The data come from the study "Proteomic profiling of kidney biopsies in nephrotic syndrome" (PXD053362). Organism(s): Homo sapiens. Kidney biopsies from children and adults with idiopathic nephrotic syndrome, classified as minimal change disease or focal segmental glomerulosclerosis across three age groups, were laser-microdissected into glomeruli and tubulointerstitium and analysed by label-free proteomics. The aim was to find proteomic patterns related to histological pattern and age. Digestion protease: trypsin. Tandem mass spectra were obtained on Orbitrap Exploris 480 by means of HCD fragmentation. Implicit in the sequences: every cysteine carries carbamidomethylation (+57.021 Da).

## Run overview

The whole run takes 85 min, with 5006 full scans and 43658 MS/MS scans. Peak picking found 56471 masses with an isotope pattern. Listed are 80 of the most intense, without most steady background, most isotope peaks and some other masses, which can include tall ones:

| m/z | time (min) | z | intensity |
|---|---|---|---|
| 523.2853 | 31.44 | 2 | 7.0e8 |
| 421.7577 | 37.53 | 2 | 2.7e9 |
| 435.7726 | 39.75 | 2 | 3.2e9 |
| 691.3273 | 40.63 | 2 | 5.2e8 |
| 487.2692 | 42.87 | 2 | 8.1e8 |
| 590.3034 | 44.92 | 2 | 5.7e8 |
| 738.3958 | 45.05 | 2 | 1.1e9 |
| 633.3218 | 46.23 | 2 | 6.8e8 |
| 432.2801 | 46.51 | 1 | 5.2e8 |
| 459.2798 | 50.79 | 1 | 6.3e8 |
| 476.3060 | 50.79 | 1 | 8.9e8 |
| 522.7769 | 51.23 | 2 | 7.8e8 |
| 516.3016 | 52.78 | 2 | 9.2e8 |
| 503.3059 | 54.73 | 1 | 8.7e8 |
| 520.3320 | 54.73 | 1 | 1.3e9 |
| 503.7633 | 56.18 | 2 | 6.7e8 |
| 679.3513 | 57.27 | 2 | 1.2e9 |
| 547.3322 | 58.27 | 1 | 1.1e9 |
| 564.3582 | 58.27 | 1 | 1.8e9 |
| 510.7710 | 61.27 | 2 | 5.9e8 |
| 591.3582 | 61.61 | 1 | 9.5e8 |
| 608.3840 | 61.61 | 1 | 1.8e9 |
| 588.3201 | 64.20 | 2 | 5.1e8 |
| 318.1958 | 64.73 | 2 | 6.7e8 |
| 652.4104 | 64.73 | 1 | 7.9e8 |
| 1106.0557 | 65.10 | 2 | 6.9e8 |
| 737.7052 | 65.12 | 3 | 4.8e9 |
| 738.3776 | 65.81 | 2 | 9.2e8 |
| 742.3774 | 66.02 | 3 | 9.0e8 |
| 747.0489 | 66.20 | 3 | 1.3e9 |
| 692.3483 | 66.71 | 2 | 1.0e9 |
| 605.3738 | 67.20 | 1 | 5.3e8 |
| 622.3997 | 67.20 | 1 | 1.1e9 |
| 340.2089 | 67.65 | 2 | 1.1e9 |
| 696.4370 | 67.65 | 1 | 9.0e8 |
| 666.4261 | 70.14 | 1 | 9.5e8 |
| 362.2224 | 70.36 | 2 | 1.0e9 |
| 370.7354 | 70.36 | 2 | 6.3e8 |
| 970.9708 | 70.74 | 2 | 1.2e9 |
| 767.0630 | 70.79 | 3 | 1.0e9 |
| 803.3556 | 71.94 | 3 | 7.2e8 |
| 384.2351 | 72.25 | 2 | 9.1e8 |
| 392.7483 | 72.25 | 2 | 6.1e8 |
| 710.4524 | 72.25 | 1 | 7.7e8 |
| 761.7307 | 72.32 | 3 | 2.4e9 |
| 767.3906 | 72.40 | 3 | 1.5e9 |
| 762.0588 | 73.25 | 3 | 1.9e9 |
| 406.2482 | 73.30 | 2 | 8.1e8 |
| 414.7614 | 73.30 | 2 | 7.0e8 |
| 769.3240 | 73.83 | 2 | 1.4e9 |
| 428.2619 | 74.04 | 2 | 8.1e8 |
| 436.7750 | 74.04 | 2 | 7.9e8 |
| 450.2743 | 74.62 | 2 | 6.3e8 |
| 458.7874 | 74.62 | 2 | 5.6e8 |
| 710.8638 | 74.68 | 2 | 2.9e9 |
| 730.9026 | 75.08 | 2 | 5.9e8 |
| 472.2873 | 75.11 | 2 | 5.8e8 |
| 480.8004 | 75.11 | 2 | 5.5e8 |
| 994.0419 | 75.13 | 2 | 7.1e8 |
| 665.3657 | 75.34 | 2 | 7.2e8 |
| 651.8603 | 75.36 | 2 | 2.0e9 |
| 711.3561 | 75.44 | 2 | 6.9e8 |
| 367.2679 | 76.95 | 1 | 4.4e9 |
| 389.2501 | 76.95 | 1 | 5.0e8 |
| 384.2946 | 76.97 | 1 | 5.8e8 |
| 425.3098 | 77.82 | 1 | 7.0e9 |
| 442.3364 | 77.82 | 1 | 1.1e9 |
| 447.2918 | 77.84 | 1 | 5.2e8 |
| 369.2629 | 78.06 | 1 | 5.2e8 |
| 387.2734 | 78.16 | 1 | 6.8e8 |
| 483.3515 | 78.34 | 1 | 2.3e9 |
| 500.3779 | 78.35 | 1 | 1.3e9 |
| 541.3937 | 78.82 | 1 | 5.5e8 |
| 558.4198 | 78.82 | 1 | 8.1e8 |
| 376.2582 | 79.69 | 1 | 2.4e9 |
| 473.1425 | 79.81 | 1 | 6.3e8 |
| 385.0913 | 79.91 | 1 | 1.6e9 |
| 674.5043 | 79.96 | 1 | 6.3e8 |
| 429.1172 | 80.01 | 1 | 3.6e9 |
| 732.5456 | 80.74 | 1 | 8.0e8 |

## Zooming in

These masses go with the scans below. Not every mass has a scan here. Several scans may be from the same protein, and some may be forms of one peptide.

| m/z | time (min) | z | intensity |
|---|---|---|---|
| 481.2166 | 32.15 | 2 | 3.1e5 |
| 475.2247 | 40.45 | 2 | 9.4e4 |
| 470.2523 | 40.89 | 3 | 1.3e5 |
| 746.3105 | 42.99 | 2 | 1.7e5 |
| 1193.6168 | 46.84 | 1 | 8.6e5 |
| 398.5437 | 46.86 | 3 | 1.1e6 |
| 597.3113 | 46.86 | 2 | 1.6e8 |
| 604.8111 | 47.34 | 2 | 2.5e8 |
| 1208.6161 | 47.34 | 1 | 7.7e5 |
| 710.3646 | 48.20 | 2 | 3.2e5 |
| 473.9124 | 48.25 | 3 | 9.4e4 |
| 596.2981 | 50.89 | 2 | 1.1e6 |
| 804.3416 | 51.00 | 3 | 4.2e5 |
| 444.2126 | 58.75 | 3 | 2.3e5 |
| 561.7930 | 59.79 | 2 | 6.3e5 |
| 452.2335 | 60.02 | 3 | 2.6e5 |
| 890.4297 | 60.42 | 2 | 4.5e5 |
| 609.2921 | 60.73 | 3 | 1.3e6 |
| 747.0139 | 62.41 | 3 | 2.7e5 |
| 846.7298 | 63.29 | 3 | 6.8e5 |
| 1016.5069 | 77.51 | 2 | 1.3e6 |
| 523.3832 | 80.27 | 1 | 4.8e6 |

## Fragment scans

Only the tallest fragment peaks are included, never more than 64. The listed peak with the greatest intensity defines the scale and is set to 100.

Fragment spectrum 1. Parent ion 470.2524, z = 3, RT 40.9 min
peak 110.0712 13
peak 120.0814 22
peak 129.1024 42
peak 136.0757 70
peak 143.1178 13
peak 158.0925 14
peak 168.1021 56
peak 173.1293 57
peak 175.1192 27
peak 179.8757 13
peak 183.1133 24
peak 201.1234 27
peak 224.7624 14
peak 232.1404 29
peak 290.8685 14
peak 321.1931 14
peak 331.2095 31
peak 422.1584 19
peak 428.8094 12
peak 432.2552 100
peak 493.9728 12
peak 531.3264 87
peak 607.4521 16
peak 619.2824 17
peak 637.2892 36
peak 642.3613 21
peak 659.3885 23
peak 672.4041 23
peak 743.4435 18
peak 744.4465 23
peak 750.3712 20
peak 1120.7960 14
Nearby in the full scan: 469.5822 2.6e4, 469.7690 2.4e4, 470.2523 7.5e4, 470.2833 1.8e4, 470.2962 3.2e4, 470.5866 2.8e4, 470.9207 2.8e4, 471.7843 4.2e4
Sequence: SKYEELQVTVGR (confidence 98%)
From: Keratin, type II cytoskeletal 2 epidermal (KRT2, P35908) (or a close relative), a common contaminant
Peaks accounted for: 175.1192 y1 | 232.1404 y2 | 331.2095 y3 | 432.2552 y4 | 531.3264 y5 | 659.3885 y6 | 637.2892 b5 | 750.3712 b6 | 158.0925 y1-NH3 | 642.3613 y6-NH3 | 321.1931 y6-H2O(2+) | 619.2824 b5-H2O | 173.1293 internal VT-CO | 183.1133 internal VT-H2O | 201.1234 internal VT | 422.1584 internal YEE | 136.0757 imm(Y)

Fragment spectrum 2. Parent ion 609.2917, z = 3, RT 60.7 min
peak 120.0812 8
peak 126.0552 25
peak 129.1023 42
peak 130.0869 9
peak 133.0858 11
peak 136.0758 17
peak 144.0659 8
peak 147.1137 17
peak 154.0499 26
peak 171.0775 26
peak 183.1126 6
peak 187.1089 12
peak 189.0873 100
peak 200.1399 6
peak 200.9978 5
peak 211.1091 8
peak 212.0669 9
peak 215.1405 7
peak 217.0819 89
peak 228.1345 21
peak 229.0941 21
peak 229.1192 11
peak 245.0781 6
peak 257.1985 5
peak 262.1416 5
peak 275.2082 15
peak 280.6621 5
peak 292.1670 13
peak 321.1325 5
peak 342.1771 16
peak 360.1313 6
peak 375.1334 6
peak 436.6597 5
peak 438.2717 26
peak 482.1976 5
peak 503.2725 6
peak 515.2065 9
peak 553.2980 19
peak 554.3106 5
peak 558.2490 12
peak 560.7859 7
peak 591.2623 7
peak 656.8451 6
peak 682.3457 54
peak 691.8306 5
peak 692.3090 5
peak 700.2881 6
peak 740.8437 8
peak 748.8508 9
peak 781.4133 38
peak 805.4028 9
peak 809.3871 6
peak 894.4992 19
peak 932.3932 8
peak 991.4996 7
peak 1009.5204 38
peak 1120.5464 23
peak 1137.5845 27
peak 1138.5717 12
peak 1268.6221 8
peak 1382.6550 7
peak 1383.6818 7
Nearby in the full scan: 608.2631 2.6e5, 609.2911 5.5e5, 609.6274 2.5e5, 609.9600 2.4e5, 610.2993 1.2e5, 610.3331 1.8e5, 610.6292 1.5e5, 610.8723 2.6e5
Sequence: SELNNMQDLVEDYKK (confidence 99%)
From: Keratin, type II cytoskeletal 2 epidermal (KRT2, P35908) (or a close relative), a common contaminant
Peaks accounted for: 147.1137 y1 | 275.2082 y2 | 438.2717 y3 | 553.2980 y4 | 682.3457 y5 | 781.4133 y6 | 894.4992 y7 | 1009.5204 y8 | 1137.5845 y9 | 1268.6221 y10 | 1382.6550 y11 | 691.8306 y11(2+) | 748.8508 y12(2+) | 805.4028 y13(2+) | 217.0819 b2 | 558.2490 b5 | 932.3932 b8 | 129.1023 y1-H2O | 130.0869 y1-NH3 | 257.1985 y2-H2O | 991.4996 y8-H2O | 1120.5464 y9-NH3 | 560.7859 y9-NH3(2+) | 189.0873 a2 | 200.1399 internal LN-CO | 228.1345 internal LN | 229.0941 internal NN | 229.1192 internal DL | 245.0781 internal ED | 292.1670 internal YK | 342.1771 internal LNN | 360.1313 internal NNM | 375.1334 internal MQD | 136.0758 imm(Y)

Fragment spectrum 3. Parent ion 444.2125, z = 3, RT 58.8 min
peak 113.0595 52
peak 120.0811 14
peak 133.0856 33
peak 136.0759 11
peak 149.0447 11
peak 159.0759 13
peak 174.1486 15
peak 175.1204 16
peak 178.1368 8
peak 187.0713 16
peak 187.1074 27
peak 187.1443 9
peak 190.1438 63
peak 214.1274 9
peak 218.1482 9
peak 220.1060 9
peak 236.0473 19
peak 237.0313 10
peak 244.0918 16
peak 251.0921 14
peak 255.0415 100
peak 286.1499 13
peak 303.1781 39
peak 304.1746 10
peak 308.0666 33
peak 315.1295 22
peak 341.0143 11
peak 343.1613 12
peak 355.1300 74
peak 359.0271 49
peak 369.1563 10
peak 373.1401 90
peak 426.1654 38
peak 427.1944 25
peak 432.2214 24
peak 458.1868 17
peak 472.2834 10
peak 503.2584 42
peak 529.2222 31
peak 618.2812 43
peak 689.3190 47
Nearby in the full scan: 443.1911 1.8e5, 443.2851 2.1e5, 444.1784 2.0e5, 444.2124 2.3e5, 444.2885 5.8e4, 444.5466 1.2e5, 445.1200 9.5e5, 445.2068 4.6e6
Sequence: N[Deamidated]VQDAIADAEQR (confidence 70%); or NVQ[Deamidated]DAIADAEQR (confidence 25%)
From: Keratin, type II cytoskeletal 2 epidermal (KRT2, P35908) (or a close relative), a common contaminant
Peaks accounted for, taking the likeliest candidate: 175.1204 y1 | 303.1781 y2 | 432.2214 y3 | 503.2584 y4 | 618.2812 y5 | 689.3190 y6 | 343.1613 b3 | 458.1868 b4 | 529.2222 b5 | 286.1499 y2-NH3 | 187.1074 a2 | 315.1295 internal QDA

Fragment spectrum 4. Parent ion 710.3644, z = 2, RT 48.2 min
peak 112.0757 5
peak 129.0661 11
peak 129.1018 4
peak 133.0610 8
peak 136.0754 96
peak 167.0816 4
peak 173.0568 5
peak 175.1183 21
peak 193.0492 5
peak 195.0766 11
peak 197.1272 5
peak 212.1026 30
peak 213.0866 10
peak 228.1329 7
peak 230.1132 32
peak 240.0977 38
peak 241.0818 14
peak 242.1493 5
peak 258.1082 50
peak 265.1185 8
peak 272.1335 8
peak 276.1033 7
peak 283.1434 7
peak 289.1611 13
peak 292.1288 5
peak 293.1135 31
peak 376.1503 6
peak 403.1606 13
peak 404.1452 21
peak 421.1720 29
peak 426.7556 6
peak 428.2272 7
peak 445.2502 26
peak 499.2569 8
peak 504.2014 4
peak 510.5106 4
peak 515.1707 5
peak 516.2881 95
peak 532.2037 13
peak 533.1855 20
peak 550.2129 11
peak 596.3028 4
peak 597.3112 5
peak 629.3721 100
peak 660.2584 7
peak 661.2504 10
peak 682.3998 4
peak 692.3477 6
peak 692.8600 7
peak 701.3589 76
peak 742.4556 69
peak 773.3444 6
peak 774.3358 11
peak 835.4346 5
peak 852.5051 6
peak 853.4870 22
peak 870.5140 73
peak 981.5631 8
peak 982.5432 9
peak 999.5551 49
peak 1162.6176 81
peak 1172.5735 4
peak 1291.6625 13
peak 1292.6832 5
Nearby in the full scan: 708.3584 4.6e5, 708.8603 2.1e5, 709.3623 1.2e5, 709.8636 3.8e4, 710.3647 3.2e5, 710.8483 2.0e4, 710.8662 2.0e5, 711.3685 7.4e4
Sequence: QEYEQLIAK[Formyl]NR (confidence 90%)
From: Keratin, type I cytoskeletal 9 (KRT9, P35527) (or a close relative), a common contaminant
Peaks accounted for: 175.1183 y1 | 289.1611 y2 | 445.2502 y3 | 516.2881 y4 | 629.3721 y5 | 742.4556 y6 | 870.5140 y7 | 999.5551 y8 | 1162.6176 y9 | 1291.6625 y10 | 258.1082 b2 | 421.1720 b3 | 550.2129 b4 | 272.1335 y2-NH3 | 428.2272 y3-NH3 | 499.2569 y4-NH3 | 853.4870 y7-NH3 | 240.0977 b2-H2O | 241.0818 b2-NH3 | 403.1606 b3-H2O | 404.1452 b3-NH3 | 532.2037 b4-H2O | 533.1855 b4-NH3 | 660.2584 b5-H2O | 661.2504 b5-NH3 | 773.3444 b6-H2O | 774.3358 b6-NH3 | 230.1132 a2 | 701.3589 precursor-H2O(2+) | 228.1329 internal AK[Formyl] | 242.1493 internal QL | 265.1185 internal EY-CO | 293.1135 internal EY | 136.0754 imm(Y)

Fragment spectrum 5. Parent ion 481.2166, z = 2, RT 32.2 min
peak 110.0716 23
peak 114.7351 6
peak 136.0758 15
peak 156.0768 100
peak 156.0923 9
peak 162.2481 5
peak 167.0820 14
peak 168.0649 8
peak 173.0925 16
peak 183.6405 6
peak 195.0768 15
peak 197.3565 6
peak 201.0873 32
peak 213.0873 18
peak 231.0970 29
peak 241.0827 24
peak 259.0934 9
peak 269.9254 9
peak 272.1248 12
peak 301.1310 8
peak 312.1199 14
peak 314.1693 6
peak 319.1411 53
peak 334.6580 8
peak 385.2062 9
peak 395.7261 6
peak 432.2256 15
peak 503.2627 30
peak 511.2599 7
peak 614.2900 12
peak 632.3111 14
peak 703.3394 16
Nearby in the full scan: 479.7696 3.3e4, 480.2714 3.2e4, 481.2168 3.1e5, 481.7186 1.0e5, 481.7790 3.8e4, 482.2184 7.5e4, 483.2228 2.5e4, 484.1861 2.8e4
Sequence: EEAEALYH (confidence 99%)
From: Keratin, type II cytoskeletal 2 epidermal (KRT2, P35908) (or a close relative), a common contaminant
Peaks accounted for: 156.0768 y1 | 319.1411 y2 | 432.2256 y3 | 503.2627 y4 | 632.3111 y5 | 703.3394 y6 | 259.0934 b2 | 301.1310 y2-H2O | 614.2900 y5-H2O | 241.0827 b2-H2O | 312.1199 b3-H2O | 231.0970 a2 | 173.0925 internal EA-CO | 201.0873 internal EA | 272.1248 internal AEA | 314.1693 internal EAL | 385.2062 internal AEAL | 110.0716 imm(H) | 136.0758 imm(Y)

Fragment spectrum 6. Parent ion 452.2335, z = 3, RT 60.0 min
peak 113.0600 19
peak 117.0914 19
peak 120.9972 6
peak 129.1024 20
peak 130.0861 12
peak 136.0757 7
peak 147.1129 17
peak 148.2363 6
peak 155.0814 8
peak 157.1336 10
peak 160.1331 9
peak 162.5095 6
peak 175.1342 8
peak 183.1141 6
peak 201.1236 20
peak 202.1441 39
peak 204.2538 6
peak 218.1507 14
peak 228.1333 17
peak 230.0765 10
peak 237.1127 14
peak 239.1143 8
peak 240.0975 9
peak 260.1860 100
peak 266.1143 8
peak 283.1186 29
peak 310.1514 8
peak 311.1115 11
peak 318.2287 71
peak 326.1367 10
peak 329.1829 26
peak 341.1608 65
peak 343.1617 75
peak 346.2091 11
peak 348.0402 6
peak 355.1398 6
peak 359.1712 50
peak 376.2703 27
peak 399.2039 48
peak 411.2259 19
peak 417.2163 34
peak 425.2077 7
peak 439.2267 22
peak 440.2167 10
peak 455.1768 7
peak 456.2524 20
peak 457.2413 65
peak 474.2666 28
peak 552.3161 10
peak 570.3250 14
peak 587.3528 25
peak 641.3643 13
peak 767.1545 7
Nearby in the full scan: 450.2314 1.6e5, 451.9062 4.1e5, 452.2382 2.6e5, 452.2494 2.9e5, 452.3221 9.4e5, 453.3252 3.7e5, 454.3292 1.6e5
Sequence: none found

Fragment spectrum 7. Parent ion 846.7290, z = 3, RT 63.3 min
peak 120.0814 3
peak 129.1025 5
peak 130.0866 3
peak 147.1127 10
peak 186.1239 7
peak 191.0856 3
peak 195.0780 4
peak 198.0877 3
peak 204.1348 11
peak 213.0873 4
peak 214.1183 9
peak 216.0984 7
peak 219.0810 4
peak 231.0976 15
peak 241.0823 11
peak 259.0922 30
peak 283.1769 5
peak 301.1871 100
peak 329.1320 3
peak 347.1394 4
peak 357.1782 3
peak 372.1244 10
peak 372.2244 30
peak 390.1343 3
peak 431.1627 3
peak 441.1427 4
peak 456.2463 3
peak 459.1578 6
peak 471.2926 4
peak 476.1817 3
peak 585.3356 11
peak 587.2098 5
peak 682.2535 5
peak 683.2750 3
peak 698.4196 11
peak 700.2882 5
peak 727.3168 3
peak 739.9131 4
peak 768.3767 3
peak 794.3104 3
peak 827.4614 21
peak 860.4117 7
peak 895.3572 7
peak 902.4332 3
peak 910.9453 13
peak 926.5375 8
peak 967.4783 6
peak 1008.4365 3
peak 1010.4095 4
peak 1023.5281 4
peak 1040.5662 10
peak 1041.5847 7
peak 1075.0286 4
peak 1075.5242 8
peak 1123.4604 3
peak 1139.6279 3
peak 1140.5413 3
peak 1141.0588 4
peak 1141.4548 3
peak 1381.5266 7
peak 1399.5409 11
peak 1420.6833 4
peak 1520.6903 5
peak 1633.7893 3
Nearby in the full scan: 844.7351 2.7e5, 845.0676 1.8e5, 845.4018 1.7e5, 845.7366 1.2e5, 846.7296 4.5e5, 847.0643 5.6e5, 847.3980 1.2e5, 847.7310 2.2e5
Sequence: EEMSQLTGQNSGDVNVEINVAPGK and a sodium ion in place of a proton (+21.982 Da), position not fixed by the fragments (confidence 90%)
From: Keratin, type I cytoskeletal 9 (KRT9, P35527) (or a close relative), a common contaminant
Peaks accounted for: 147.1127 y1 | 204.1348 y2 | 301.1871 y3 | 372.2244 y4 | 471.2926 y5 | 585.3356 y6 | 698.4196 y7 | 827.4614 y8 | 926.5375 y9 | 1040.5662 y10 | 1139.6279 y11 | 860.4117 y17(2+) | 910.9453 y18(2+) | 967.4783 y19(2+) | 1075.0286 y21(2+) | 1140.5413 y22(2+) | 259.0922 b2 | 390.1343 b3 | 1399.5409 b13 | 129.1025 y1-H2O | 130.0866 y1-NH3 | 186.1239 y2-H2O | 283.1769 y3-H2O | 902.4332 y18-NH3(2+) | 241.0823 b2-H2O | 372.1244 b3-H2O | 459.1578 b4-H2O | 587.2098 b5-H2O | 700.2882 b6-H2O | 1381.5266 b13-H2O | 231.0976 a2 | 191.0856 internal MS-CO | 198.0877 internal SQ-H2O | 214.1183 internal VN | 216.0984 internal SQ | 219.0810 internal MS | 347.1394 internal MSQ | 357.1782 internal EIN | 456.2463 internal NVEI | 476.1817 internal EMSQ | 1075.5242 y21(2+) isotope

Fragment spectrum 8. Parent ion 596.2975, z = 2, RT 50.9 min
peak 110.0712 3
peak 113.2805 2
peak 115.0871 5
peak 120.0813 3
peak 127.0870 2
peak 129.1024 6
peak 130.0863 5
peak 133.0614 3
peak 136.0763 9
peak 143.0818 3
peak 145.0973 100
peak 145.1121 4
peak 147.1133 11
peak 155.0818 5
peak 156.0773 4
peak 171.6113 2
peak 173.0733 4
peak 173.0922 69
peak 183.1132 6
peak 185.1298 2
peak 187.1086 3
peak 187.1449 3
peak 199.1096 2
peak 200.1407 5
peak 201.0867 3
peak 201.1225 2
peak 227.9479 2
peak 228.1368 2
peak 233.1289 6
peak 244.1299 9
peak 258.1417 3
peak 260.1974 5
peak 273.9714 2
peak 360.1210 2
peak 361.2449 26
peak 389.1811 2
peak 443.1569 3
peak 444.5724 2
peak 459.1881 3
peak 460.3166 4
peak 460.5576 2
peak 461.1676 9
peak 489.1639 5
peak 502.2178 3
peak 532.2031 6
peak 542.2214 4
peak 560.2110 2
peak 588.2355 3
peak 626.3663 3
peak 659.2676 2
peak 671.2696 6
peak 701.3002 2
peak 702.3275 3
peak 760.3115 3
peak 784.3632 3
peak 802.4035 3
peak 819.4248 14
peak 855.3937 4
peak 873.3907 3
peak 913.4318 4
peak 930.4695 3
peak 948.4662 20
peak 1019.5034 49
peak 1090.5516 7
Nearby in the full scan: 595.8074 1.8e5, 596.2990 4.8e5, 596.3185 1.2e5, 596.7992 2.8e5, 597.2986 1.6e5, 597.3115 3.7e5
Sequence: TAAEN[Ammonia-loss]DFVTLK (confidence 70%)
From: Keratin, type II cytoskeletal 2 epidermal (KRT2, P35908) (or a close relative), a common contaminant, if the peptide is right
Peaks accounted for: 147.1133 y1 | 260.1974 y2 | 361.2449 y3 | 460.3166 y4 | 819.4248 y7 | 948.4662 y8 | 1019.5034 y9 | 1090.5516 y10 | 173.0922 b2 | 244.1299 b3 | 129.1024 y1-H2O | 130.0863 y1-NH3 | 802.4035 y7-NH3 | 155.0818 b2-H2O | 145.0973 a2 | 115.0871 internal AA-CO | 143.0818 internal AA | 183.1132 internal VT-H2O | 201.0867 internal AE | 201.1225 internal VT | 360.1210 internal N[Ammonia-loss]DF | 459.1881 internal N[Ammonia-loss]DFV | 489.1639 internal EN[Ammonia-loss]DF | 120.0813 imm(F)

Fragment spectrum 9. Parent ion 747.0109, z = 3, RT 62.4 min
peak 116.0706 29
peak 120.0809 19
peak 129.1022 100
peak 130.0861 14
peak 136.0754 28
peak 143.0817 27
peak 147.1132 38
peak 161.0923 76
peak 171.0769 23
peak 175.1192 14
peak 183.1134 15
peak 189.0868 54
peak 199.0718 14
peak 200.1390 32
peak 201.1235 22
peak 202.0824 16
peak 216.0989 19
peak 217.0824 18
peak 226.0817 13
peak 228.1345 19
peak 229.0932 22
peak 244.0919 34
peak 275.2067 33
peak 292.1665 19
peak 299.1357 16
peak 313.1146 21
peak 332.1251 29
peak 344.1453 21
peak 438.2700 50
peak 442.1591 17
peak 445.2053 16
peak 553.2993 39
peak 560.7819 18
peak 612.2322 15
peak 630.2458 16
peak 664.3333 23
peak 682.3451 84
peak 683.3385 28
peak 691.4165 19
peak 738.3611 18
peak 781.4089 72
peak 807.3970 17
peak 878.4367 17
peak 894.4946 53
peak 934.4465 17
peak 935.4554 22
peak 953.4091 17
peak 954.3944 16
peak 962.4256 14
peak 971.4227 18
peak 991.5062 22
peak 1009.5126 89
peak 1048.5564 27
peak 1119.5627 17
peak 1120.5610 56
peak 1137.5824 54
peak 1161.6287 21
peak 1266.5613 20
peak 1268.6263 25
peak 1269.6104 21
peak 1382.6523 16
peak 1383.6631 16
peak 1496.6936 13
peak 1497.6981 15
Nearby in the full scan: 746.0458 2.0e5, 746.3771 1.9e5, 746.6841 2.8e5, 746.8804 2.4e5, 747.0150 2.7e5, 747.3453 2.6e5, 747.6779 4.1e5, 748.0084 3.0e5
Compared with scan 2, the neutral mass is about 413.16 Da heavier. Recurring here: that scan's y4, y5, y6, y7, y8, y9, y10 and y11. Moved by the same mass: scan 2's b2 to 630.2458 (b6 here), b5 to 971.4227 (b9 here).
Sequence: TSQN[Ammonia-loss]SELNNMQDLVEDYKK (confidence 65%)
From: Keratin, type II cytoskeletal 2 epidermal (KRT2, P35908) (or a close relative), a common contaminant, if the peptide is right
Peaks accounted for: 147.1132 y1 | 275.2067 y2 | 438.2700 y3 | 553.2993 y4 | 682.3451 y5 | 781.4089 y6 | 894.4946 y7 | 1009.5126 y8 | 1137.5824 y9 | 1268.6263 y10 | 1382.6523 y11 | 1496.6936 y12 | 189.0868 b2 | 630.2458 b6 | 971.4227 b9 | 129.1022 y1-H2O | 130.0861 y1-NH3 | 664.3333 y5-H2O | 991.5062 y8-H2O | 1119.5627 y9-H2O | 1120.5610 y9-NH3 | 560.7819 y9-NH3(2+) | 171.0769 b2-H2O | 299.1357 b3-H2O | 612.2322 b6-H2O | 953.4091 b9-H2O | 954.3944 b9-NH3 | 161.0923 a2 | 199.0718 internal SE-H2O | 200.1390 internal LN-CO | 216.0989 internal SQ | 217.0824 internal SE | 226.0817 internal QN[Ammonia-loss] | 228.1345 internal LN | 229.0932 internal NN | 244.0919 internal QD | 292.1665 internal YK | 313.1146 internal SQN[Ammonia-loss] | 344.1453 internal VED | 442.1591 internal QN[Ammonia-loss]SE | 136.0754 imm(Y) | 1383.6631 y11 isotope | 1497.6981 y12 isotope

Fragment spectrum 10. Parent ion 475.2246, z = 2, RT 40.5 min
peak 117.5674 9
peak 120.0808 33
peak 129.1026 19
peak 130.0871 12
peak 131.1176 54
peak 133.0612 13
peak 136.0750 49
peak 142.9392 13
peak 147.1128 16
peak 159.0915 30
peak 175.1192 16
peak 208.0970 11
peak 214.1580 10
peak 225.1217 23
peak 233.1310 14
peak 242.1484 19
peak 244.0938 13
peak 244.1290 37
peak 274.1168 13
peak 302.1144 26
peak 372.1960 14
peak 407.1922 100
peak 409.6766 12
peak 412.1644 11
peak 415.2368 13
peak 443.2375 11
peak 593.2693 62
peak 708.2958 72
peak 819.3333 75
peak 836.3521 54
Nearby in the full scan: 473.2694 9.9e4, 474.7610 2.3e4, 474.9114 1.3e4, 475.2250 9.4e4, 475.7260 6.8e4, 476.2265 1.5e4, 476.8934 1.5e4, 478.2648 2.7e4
Sequence: IQDWYD[Dehydrated]K (confidence 90%)
From: Keratin, type I cytoskeletal 9 (KRT9, P35527) (or a close relative), a common contaminant
Peaks accounted for: 147.1128 y1 | 244.1290 y2 | 407.1922 y3 | 593.2693 y4 | 708.2958 y5 | 836.3521 y6 | 242.1484 b2 | 129.1026 y1-H2O | 130.0871 y1-NH3 | 819.3333 y6-NH3 | 409.6766 y6-H2O(2+) | 225.1217 b2-NH3 | 214.1580 a2 | 244.0938 internal QD | 274.1168 internal DW-CO | 302.1144 internal DW | 136.0750 imm(Y) | 159.0915 imm(W)

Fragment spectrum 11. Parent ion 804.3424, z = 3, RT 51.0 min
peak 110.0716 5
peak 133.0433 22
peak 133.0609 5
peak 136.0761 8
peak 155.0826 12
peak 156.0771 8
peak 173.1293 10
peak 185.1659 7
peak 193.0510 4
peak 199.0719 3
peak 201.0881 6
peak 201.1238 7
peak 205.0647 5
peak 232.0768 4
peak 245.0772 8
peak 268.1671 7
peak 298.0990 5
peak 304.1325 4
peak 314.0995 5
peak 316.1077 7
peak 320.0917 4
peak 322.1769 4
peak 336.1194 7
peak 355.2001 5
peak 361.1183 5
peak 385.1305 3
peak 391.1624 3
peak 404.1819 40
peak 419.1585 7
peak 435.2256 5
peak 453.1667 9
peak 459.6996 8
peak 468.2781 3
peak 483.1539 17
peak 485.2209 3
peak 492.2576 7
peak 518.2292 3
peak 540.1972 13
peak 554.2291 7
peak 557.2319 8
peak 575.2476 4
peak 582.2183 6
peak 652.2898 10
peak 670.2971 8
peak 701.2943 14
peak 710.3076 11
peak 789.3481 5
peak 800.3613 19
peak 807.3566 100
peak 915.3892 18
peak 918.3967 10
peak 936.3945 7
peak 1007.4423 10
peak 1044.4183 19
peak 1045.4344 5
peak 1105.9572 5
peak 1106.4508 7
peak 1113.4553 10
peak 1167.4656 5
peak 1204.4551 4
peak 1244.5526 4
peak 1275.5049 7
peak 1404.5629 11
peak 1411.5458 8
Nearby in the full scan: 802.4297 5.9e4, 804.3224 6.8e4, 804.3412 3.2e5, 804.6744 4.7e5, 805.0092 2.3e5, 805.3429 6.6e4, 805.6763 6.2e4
Sequence: not identified

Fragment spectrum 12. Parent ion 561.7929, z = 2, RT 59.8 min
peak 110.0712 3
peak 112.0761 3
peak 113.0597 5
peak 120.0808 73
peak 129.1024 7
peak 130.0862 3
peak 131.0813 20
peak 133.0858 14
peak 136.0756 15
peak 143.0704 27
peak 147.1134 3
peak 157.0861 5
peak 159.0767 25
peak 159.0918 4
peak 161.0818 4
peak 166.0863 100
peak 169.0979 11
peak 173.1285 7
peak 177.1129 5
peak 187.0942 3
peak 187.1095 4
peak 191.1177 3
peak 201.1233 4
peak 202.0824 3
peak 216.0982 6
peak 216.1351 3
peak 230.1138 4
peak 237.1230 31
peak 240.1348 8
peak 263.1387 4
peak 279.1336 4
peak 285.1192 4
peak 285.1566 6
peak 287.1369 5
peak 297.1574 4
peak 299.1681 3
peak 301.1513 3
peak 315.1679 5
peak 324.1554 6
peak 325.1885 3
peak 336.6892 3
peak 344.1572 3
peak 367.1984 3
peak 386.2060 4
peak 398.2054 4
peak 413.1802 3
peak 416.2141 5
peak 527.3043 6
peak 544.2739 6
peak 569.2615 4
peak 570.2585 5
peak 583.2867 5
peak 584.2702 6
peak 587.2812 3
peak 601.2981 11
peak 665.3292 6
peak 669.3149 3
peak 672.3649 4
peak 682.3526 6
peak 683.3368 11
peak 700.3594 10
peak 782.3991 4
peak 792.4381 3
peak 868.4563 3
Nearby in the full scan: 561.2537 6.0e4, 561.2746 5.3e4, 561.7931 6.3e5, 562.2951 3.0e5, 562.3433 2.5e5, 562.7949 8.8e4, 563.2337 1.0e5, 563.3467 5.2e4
Sequence: LSNTQGVVSAF (confidence 99%)
From: ATP synthase peripheral stalk subunit OSCP, mitochondrial (ATP5PO, P48047)
Peaks accounted for: 166.0863 y1 | 237.1230 y2 | 324.1554 y3 | 201.1233 b2 | 315.1679 b3 | 416.2141 b4 | 544.2739 b5 | 601.2981 b6 | 700.3594 b7 | 297.1574 b3-H2O | 398.2054 b4-H2O | 583.2867 b6-H2O | 584.2702 b6-NH3 | 682.3526 b7-H2O | 683.3368 b7-NH3 | 782.3991 b8-NH3 | 868.4563 b9-H2O | 173.1285 a2 | 672.3649 a7 | 131.0813 internal SA-CO | 159.0767 internal SA | 169.0979 internal VS-H2O | 187.1095 internal VS | 202.0824 internal SN | 216.0982 internal NT | 230.1138 internal TQ | 285.1566 internal QGV | 287.1369 internal TQG | 344.1572 internal NTQ | 386.2060 internal TQGV | 120.0808 imm(F)

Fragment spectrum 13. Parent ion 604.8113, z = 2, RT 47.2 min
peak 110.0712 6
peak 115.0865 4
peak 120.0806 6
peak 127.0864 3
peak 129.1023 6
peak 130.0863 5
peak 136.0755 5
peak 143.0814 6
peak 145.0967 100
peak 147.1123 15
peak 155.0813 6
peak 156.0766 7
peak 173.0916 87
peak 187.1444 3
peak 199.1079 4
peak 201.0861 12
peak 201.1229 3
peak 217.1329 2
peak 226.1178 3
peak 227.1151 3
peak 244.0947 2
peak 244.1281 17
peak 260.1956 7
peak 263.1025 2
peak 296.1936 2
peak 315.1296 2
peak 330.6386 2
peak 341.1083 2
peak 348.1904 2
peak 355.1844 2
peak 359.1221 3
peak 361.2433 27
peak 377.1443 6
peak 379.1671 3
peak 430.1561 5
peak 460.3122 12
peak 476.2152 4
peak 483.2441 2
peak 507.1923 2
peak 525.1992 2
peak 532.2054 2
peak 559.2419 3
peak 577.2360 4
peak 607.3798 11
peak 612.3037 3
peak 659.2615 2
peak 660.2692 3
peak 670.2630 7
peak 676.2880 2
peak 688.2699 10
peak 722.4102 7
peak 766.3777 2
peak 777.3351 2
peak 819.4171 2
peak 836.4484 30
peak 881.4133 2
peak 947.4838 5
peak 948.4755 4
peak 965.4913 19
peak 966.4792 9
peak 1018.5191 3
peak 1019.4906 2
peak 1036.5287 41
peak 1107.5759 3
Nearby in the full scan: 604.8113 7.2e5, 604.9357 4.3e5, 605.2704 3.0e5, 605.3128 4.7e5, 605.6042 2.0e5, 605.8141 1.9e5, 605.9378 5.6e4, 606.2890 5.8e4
Sequence: TAAENDFVTLK (confidence 99%)
From: Keratin, type II cytoskeletal 2 epidermal (KRT2, P35908) (or a close relative), a common contaminant
Peaks accounted for: 147.1123 y1 | 260.1956 y2 | 361.2433 y3 | 460.3122 y4 | 607.3798 y5 | 722.4102 y6 | 836.4484 y7 | 965.4913 y8 | 483.2441 y8(2+) | 1036.5287 y9 | 173.0916 b2 | 244.1281 b3 | 129.1023 y1-H2O | 130.0863 y1-NH3 | 819.4171 y7-NH3 | 947.4838 y8-H2O | 1018.5191 y9-H2O | 155.0813 b2-H2O | 226.1178 b3-H2O | 145.0967 a2 | 115.0865 internal AA-CO | 143.0814 internal AA | 201.0861 internal AE | 201.1229 internal VT | 263.1025 internal DF | 315.1296 internal AEN | 348.1904 internal FVT | 377.1443 internal NDF | 430.1561 internal AEND | 476.2152 internal NDFV | 120.0806 imm(F)

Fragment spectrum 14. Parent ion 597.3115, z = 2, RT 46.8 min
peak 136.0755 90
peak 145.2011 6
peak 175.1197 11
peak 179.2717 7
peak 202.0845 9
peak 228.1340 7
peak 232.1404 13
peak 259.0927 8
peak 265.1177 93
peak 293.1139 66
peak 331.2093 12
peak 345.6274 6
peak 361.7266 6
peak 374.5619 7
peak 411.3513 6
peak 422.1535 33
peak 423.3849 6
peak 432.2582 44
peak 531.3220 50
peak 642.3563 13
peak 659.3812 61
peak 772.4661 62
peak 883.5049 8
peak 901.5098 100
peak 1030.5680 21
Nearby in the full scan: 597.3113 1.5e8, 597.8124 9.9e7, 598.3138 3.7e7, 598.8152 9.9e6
Against scan 1, the neutral mass is about 215.13 Da lighter. The peaks in common include that scan's y1, y2, y3, y4, y5 and y6. Shifted by that mass: that scan's b5 to 422.1535 (b3 here).
Sequence: YEELQVTVGR (confidence 99%)
From: Keratin, type II cytoskeletal 2 epidermal (KRT2, P35908) (or a close relative), a common contaminant
Peaks accounted for: 175.1197 y1 | 232.1404 y2 | 331.2093 y3 | 432.2582 y4 | 531.3220 y5 | 659.3812 y6 | 772.4661 y7 | 901.5098 y8 | 1030.5680 y9 | 293.1139 b2 | 422.1535 b3 | 642.3563 y6-NH3 | 883.5049 y8-H2O | 265.1177 a2 | 228.1340 internal QV | 259.0927 internal EE | 136.0755 imm(Y)

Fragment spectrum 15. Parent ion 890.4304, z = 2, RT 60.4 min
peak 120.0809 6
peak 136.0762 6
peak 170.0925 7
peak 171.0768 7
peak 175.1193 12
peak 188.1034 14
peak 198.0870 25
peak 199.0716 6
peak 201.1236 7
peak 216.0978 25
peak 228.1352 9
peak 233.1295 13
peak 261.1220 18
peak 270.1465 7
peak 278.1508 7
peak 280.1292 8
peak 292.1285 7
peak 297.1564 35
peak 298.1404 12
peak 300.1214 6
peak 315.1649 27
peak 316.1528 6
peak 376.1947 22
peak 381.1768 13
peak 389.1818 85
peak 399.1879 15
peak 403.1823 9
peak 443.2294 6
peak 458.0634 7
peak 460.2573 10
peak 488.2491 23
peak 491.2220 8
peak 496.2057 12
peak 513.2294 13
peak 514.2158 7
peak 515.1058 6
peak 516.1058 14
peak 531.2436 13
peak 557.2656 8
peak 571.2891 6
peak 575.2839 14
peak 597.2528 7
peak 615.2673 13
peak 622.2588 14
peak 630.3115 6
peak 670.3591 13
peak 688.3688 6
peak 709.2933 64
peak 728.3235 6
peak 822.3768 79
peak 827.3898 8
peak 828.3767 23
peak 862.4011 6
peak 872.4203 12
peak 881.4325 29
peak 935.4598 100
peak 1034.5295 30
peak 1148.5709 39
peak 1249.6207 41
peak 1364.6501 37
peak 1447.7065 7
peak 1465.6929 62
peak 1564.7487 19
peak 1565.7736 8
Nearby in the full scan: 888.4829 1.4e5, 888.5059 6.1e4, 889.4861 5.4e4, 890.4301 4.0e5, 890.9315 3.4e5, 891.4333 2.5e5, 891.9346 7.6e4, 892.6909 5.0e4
Sequence: QSVTDTNVILSMDNSR (confidence 99%)
From: Keratin, type II cytoskeletal 2 epidermal (KRT2, P35908) (or a close relative), a common contaminant
Peaks accounted for: 175.1193 y1 | 376.1947 y3 | 491.2220 y4 | 622.2588 y5 | 709.2933 y6 | 822.3768 y7 | 935.4598 y8 | 1034.5295 y9 | 1148.5709 y10 | 1249.6207 y11 | 1364.6501 y12 | 1465.6929 y13 | 1564.7487 y14 | 216.0978 b2 | 315.1649 b3 | 531.2436 b5 | 198.0870 b2-H2O | 199.0716 b2-NH3 | 297.1564 b3-H2O | 298.1404 b3-NH3 | 399.1879 b4-NH3 | 513.2294 b5-H2O | 514.2158 b5-NH3 | 615.2673 b6-NH3 | 728.3235 b7-H2O | 827.3898 b8-H2O | 828.3767 b8-NH3 | 188.1034 a2 | 881.4325 precursor-H2O(2+) | 201.1236 internal VT | 316.1528 internal VTD | 403.1823 internal SVTD

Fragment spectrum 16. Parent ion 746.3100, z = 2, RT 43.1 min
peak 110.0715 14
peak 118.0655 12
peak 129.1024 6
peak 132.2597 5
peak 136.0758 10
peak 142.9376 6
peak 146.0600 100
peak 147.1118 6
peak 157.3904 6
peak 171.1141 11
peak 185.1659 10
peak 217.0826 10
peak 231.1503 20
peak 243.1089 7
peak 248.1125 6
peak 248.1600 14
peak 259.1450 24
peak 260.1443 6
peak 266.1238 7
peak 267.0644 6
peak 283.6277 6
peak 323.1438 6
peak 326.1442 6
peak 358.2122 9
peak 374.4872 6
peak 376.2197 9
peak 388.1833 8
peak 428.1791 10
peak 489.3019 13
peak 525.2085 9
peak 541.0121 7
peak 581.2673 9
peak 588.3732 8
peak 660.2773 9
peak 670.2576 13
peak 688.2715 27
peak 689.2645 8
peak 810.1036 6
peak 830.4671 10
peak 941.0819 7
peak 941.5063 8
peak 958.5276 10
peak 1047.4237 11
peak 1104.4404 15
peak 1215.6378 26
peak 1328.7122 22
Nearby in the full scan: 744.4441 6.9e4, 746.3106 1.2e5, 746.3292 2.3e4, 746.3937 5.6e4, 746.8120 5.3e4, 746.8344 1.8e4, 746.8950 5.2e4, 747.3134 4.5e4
Sequence: GAHGDSYPFDGPGNT (confidence 90%)
From: Matrilysin (MMP7, P09237)
Peaks accounted for: 388.1833 y4 | 266.1238 b3 | 323.1438 b4 | 525.2085 b6 | 688.2715 b7 | 1047.4237 b10 | 1104.4404 b11 | 217.0826 y2-NH3 | 428.1791 y5-NH3 | 248.1125 b3-H2O | 670.2576 b7-H2O | 660.2773 a7 | 326.1442 internal GPGN | 110.0715 imm(H) | 136.0758 imm(Y)

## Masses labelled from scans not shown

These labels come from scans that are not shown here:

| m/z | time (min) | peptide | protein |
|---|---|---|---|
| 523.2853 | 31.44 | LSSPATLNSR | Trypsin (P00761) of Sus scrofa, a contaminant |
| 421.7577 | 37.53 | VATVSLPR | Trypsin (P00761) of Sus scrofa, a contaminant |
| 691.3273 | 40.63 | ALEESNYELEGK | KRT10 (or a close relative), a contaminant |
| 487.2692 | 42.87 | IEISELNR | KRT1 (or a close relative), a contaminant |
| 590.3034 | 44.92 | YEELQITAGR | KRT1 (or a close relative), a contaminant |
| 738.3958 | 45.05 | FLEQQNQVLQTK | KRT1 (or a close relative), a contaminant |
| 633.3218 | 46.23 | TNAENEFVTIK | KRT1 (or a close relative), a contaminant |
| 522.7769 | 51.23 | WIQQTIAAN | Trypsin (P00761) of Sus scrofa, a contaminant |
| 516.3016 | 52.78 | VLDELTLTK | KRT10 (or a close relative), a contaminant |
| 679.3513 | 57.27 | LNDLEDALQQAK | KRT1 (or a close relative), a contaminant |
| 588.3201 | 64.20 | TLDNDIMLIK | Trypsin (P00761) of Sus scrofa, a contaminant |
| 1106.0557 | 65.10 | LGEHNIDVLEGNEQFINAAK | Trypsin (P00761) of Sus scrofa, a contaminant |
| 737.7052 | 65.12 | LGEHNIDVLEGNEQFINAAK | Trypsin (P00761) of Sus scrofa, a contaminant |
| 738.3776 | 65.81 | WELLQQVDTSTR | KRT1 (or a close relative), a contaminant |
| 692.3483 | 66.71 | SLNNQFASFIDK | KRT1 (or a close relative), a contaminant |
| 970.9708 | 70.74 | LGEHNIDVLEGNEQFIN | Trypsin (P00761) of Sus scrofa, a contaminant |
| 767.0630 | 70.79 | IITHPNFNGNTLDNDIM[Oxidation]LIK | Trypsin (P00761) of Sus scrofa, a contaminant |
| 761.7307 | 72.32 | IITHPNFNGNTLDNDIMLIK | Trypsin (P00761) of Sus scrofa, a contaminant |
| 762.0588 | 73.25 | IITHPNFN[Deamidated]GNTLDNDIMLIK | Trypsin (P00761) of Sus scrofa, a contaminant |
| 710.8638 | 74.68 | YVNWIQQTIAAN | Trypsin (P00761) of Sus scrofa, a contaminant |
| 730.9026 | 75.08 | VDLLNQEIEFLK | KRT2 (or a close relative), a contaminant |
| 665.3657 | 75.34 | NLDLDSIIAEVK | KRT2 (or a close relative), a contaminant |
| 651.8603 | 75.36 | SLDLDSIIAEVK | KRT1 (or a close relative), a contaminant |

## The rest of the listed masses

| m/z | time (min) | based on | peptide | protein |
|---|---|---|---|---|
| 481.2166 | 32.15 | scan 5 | EEAEALYH | KRT2 (or a close relative), a contaminant |
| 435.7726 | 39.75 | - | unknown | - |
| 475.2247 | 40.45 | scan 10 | IQDWYD[Dehydrated]K | KRT9 (or a close relative), a contaminant |
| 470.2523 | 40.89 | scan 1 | SKYEELQVTVGR | KRT2 (or a close relative), a contaminant |
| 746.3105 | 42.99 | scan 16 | GAHGDSYPFDGPGNT | MMP7 |
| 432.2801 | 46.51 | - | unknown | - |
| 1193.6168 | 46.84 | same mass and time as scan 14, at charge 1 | YEELQVTVGR | KRT2 (or a close relative), a contaminant |
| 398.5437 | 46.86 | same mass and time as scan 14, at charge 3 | YEELQVTVGR | KRT2 (or a close relative), a contaminant |
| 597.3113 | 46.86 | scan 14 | YEELQVTVGR | KRT2 (or a close relative), a contaminant |
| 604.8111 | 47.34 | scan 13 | TAAENDFVTLK | KRT2 (or a close relative), a contaminant |
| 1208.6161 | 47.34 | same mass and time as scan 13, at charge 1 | TAAENDFVTLK | KRT2 (or a close relative), a contaminant |
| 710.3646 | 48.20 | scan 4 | QEYEQLIAK[Formyl]NR | KRT9 (or a close relative), a contaminant |
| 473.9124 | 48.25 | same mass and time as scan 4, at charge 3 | QEYEQLIAK[Formyl]NR | KRT9 (or a close relative), a contaminant |
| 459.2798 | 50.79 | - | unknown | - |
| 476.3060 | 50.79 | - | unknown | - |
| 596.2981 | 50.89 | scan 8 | TAAEN[Ammonia-loss]DFVTLK (uncertain) | KRT2 (or a close relative), a contaminant, if the peptide is right |
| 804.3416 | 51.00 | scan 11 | unknown | - |
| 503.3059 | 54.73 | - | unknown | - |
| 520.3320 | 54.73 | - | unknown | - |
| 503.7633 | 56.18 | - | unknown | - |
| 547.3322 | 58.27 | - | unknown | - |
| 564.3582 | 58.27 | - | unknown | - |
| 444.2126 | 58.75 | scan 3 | N[Deamidated]VQDAIADAEQR (site uncertain) | KRT2 (or a close relative), a contaminant |
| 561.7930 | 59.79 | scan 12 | LSNTQGVVSAF | ATP5PO |
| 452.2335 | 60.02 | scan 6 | unknown | - |
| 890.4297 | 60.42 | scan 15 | QSVTDTNVILSMDNSR | KRT2 (or a close relative), a contaminant |
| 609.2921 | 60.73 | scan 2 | SELNNMQDLVEDYKK | KRT2 (or a close relative), a contaminant |
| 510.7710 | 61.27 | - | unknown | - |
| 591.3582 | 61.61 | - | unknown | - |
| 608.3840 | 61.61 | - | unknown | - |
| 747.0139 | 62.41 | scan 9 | TSQN[Ammonia-loss]SELNNMQDLVEDYKK (uncertain) | KRT2 (or a close relative), a contaminant, if the peptide is right |
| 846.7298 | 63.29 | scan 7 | EEMSQLTGQNSGDVNVEINVAPGK, carrying a sodium ion in place of a proton (+21.982 Da) at an undetermined site | KRT9 (or a close relative), a contaminant |
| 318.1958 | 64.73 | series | likely an ethoxylated polymer, in a series 44.026 Da apart in neutral mass | - |
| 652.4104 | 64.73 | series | likely an ethoxylated polymer, in a series 44.026 Da apart in neutral mass | - |
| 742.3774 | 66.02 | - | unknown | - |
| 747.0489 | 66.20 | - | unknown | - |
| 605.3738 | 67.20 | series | likely an ethoxylated polymer, in a series 44.026 Da apart in neutral mass | - |
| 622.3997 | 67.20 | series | likely an ethoxylated polymer, in a series 44.026 Da apart in neutral mass | - |
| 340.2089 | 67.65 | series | likely an ethoxylated polymer, in a series 44.026 Da apart in neutral mass | - |
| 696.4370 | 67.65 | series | likely an ethoxylated polymer, in a series 44.026 Da apart in neutral mass | - |
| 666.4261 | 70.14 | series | likely an ethoxylated polymer, in a series 44.026 Da apart in neutral mass | - |
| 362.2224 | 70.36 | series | likely an ethoxylated polymer, in a series 44.026 Da apart in neutral mass | - |
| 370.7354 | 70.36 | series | likely an ethoxylated polymer, in a series 44.026 Da apart in neutral mass | - |
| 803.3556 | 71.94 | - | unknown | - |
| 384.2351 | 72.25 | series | likely an ethoxylated polymer, in a series 44.026 Da apart in neutral mass | - |
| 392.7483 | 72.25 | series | likely an ethoxylated polymer, in a series 44.026 Da apart in neutral mass | - |
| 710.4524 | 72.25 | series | likely an ethoxylated polymer, in a series 44.026 Da apart in neutral mass | - |
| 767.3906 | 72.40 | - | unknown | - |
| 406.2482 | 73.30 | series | likely an ethoxylated polymer, in a series 44.026 Da apart in neutral mass | - |
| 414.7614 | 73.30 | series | likely an ethoxylated polymer, in a series 44.026 Da apart in neutral mass | - |
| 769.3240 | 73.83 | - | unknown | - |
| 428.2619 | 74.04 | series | likely an ethoxylated polymer, in a series 44.026 Da apart in neutral mass | - |
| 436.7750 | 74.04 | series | likely an ethoxylated polymer, in a series 44.026 Da apart in neutral mass | - |
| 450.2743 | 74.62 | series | likely an ethoxylated polymer, in a series 44.026 Da apart in neutral mass | - |
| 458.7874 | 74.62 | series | likely an ethoxylated polymer, in a series 44.026 Da apart in neutral mass | - |
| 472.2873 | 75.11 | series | likely an ethoxylated polymer, in a series 44.026 Da apart in neutral mass | - |
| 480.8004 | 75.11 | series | likely an ethoxylated polymer, in a series 44.026 Da apart in neutral mass | - |
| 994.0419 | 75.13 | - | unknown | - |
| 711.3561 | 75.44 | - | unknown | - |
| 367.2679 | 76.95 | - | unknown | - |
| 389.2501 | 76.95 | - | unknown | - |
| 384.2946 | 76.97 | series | likely an ethoxylated polymer, in a series 44.026 Da apart in neutral mass | - |
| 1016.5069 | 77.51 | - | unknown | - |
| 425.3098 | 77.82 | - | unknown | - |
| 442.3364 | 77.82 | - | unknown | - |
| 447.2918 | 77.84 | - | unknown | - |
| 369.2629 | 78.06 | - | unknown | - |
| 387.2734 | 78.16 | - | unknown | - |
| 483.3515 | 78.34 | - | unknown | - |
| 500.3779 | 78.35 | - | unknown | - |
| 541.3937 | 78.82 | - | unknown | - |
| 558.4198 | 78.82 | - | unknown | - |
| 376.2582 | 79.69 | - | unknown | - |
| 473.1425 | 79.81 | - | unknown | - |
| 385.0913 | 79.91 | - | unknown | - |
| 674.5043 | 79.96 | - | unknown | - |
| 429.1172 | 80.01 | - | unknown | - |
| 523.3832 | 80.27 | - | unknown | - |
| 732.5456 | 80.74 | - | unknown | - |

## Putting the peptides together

- Scans 1, 2, 3, 5, 13, 14 and 15: 7 peptides of Keratin, type II cytoskeletal 2 epidermal (KRT2, P35908), a common contaminant. These scans cover residues 252-266, 276-286, 326-341, 365-384 and 419-430 of its 639 residues. Scans 8 and 9 may belong here too.
- Scans 4, 7 and 10: 3 peptides of Keratin, type I cytoskeletal 9 (KRT9, P35527), a common contaminant. These scans cover residues 185-191, 294-317 and 328-338 of its 623 residues.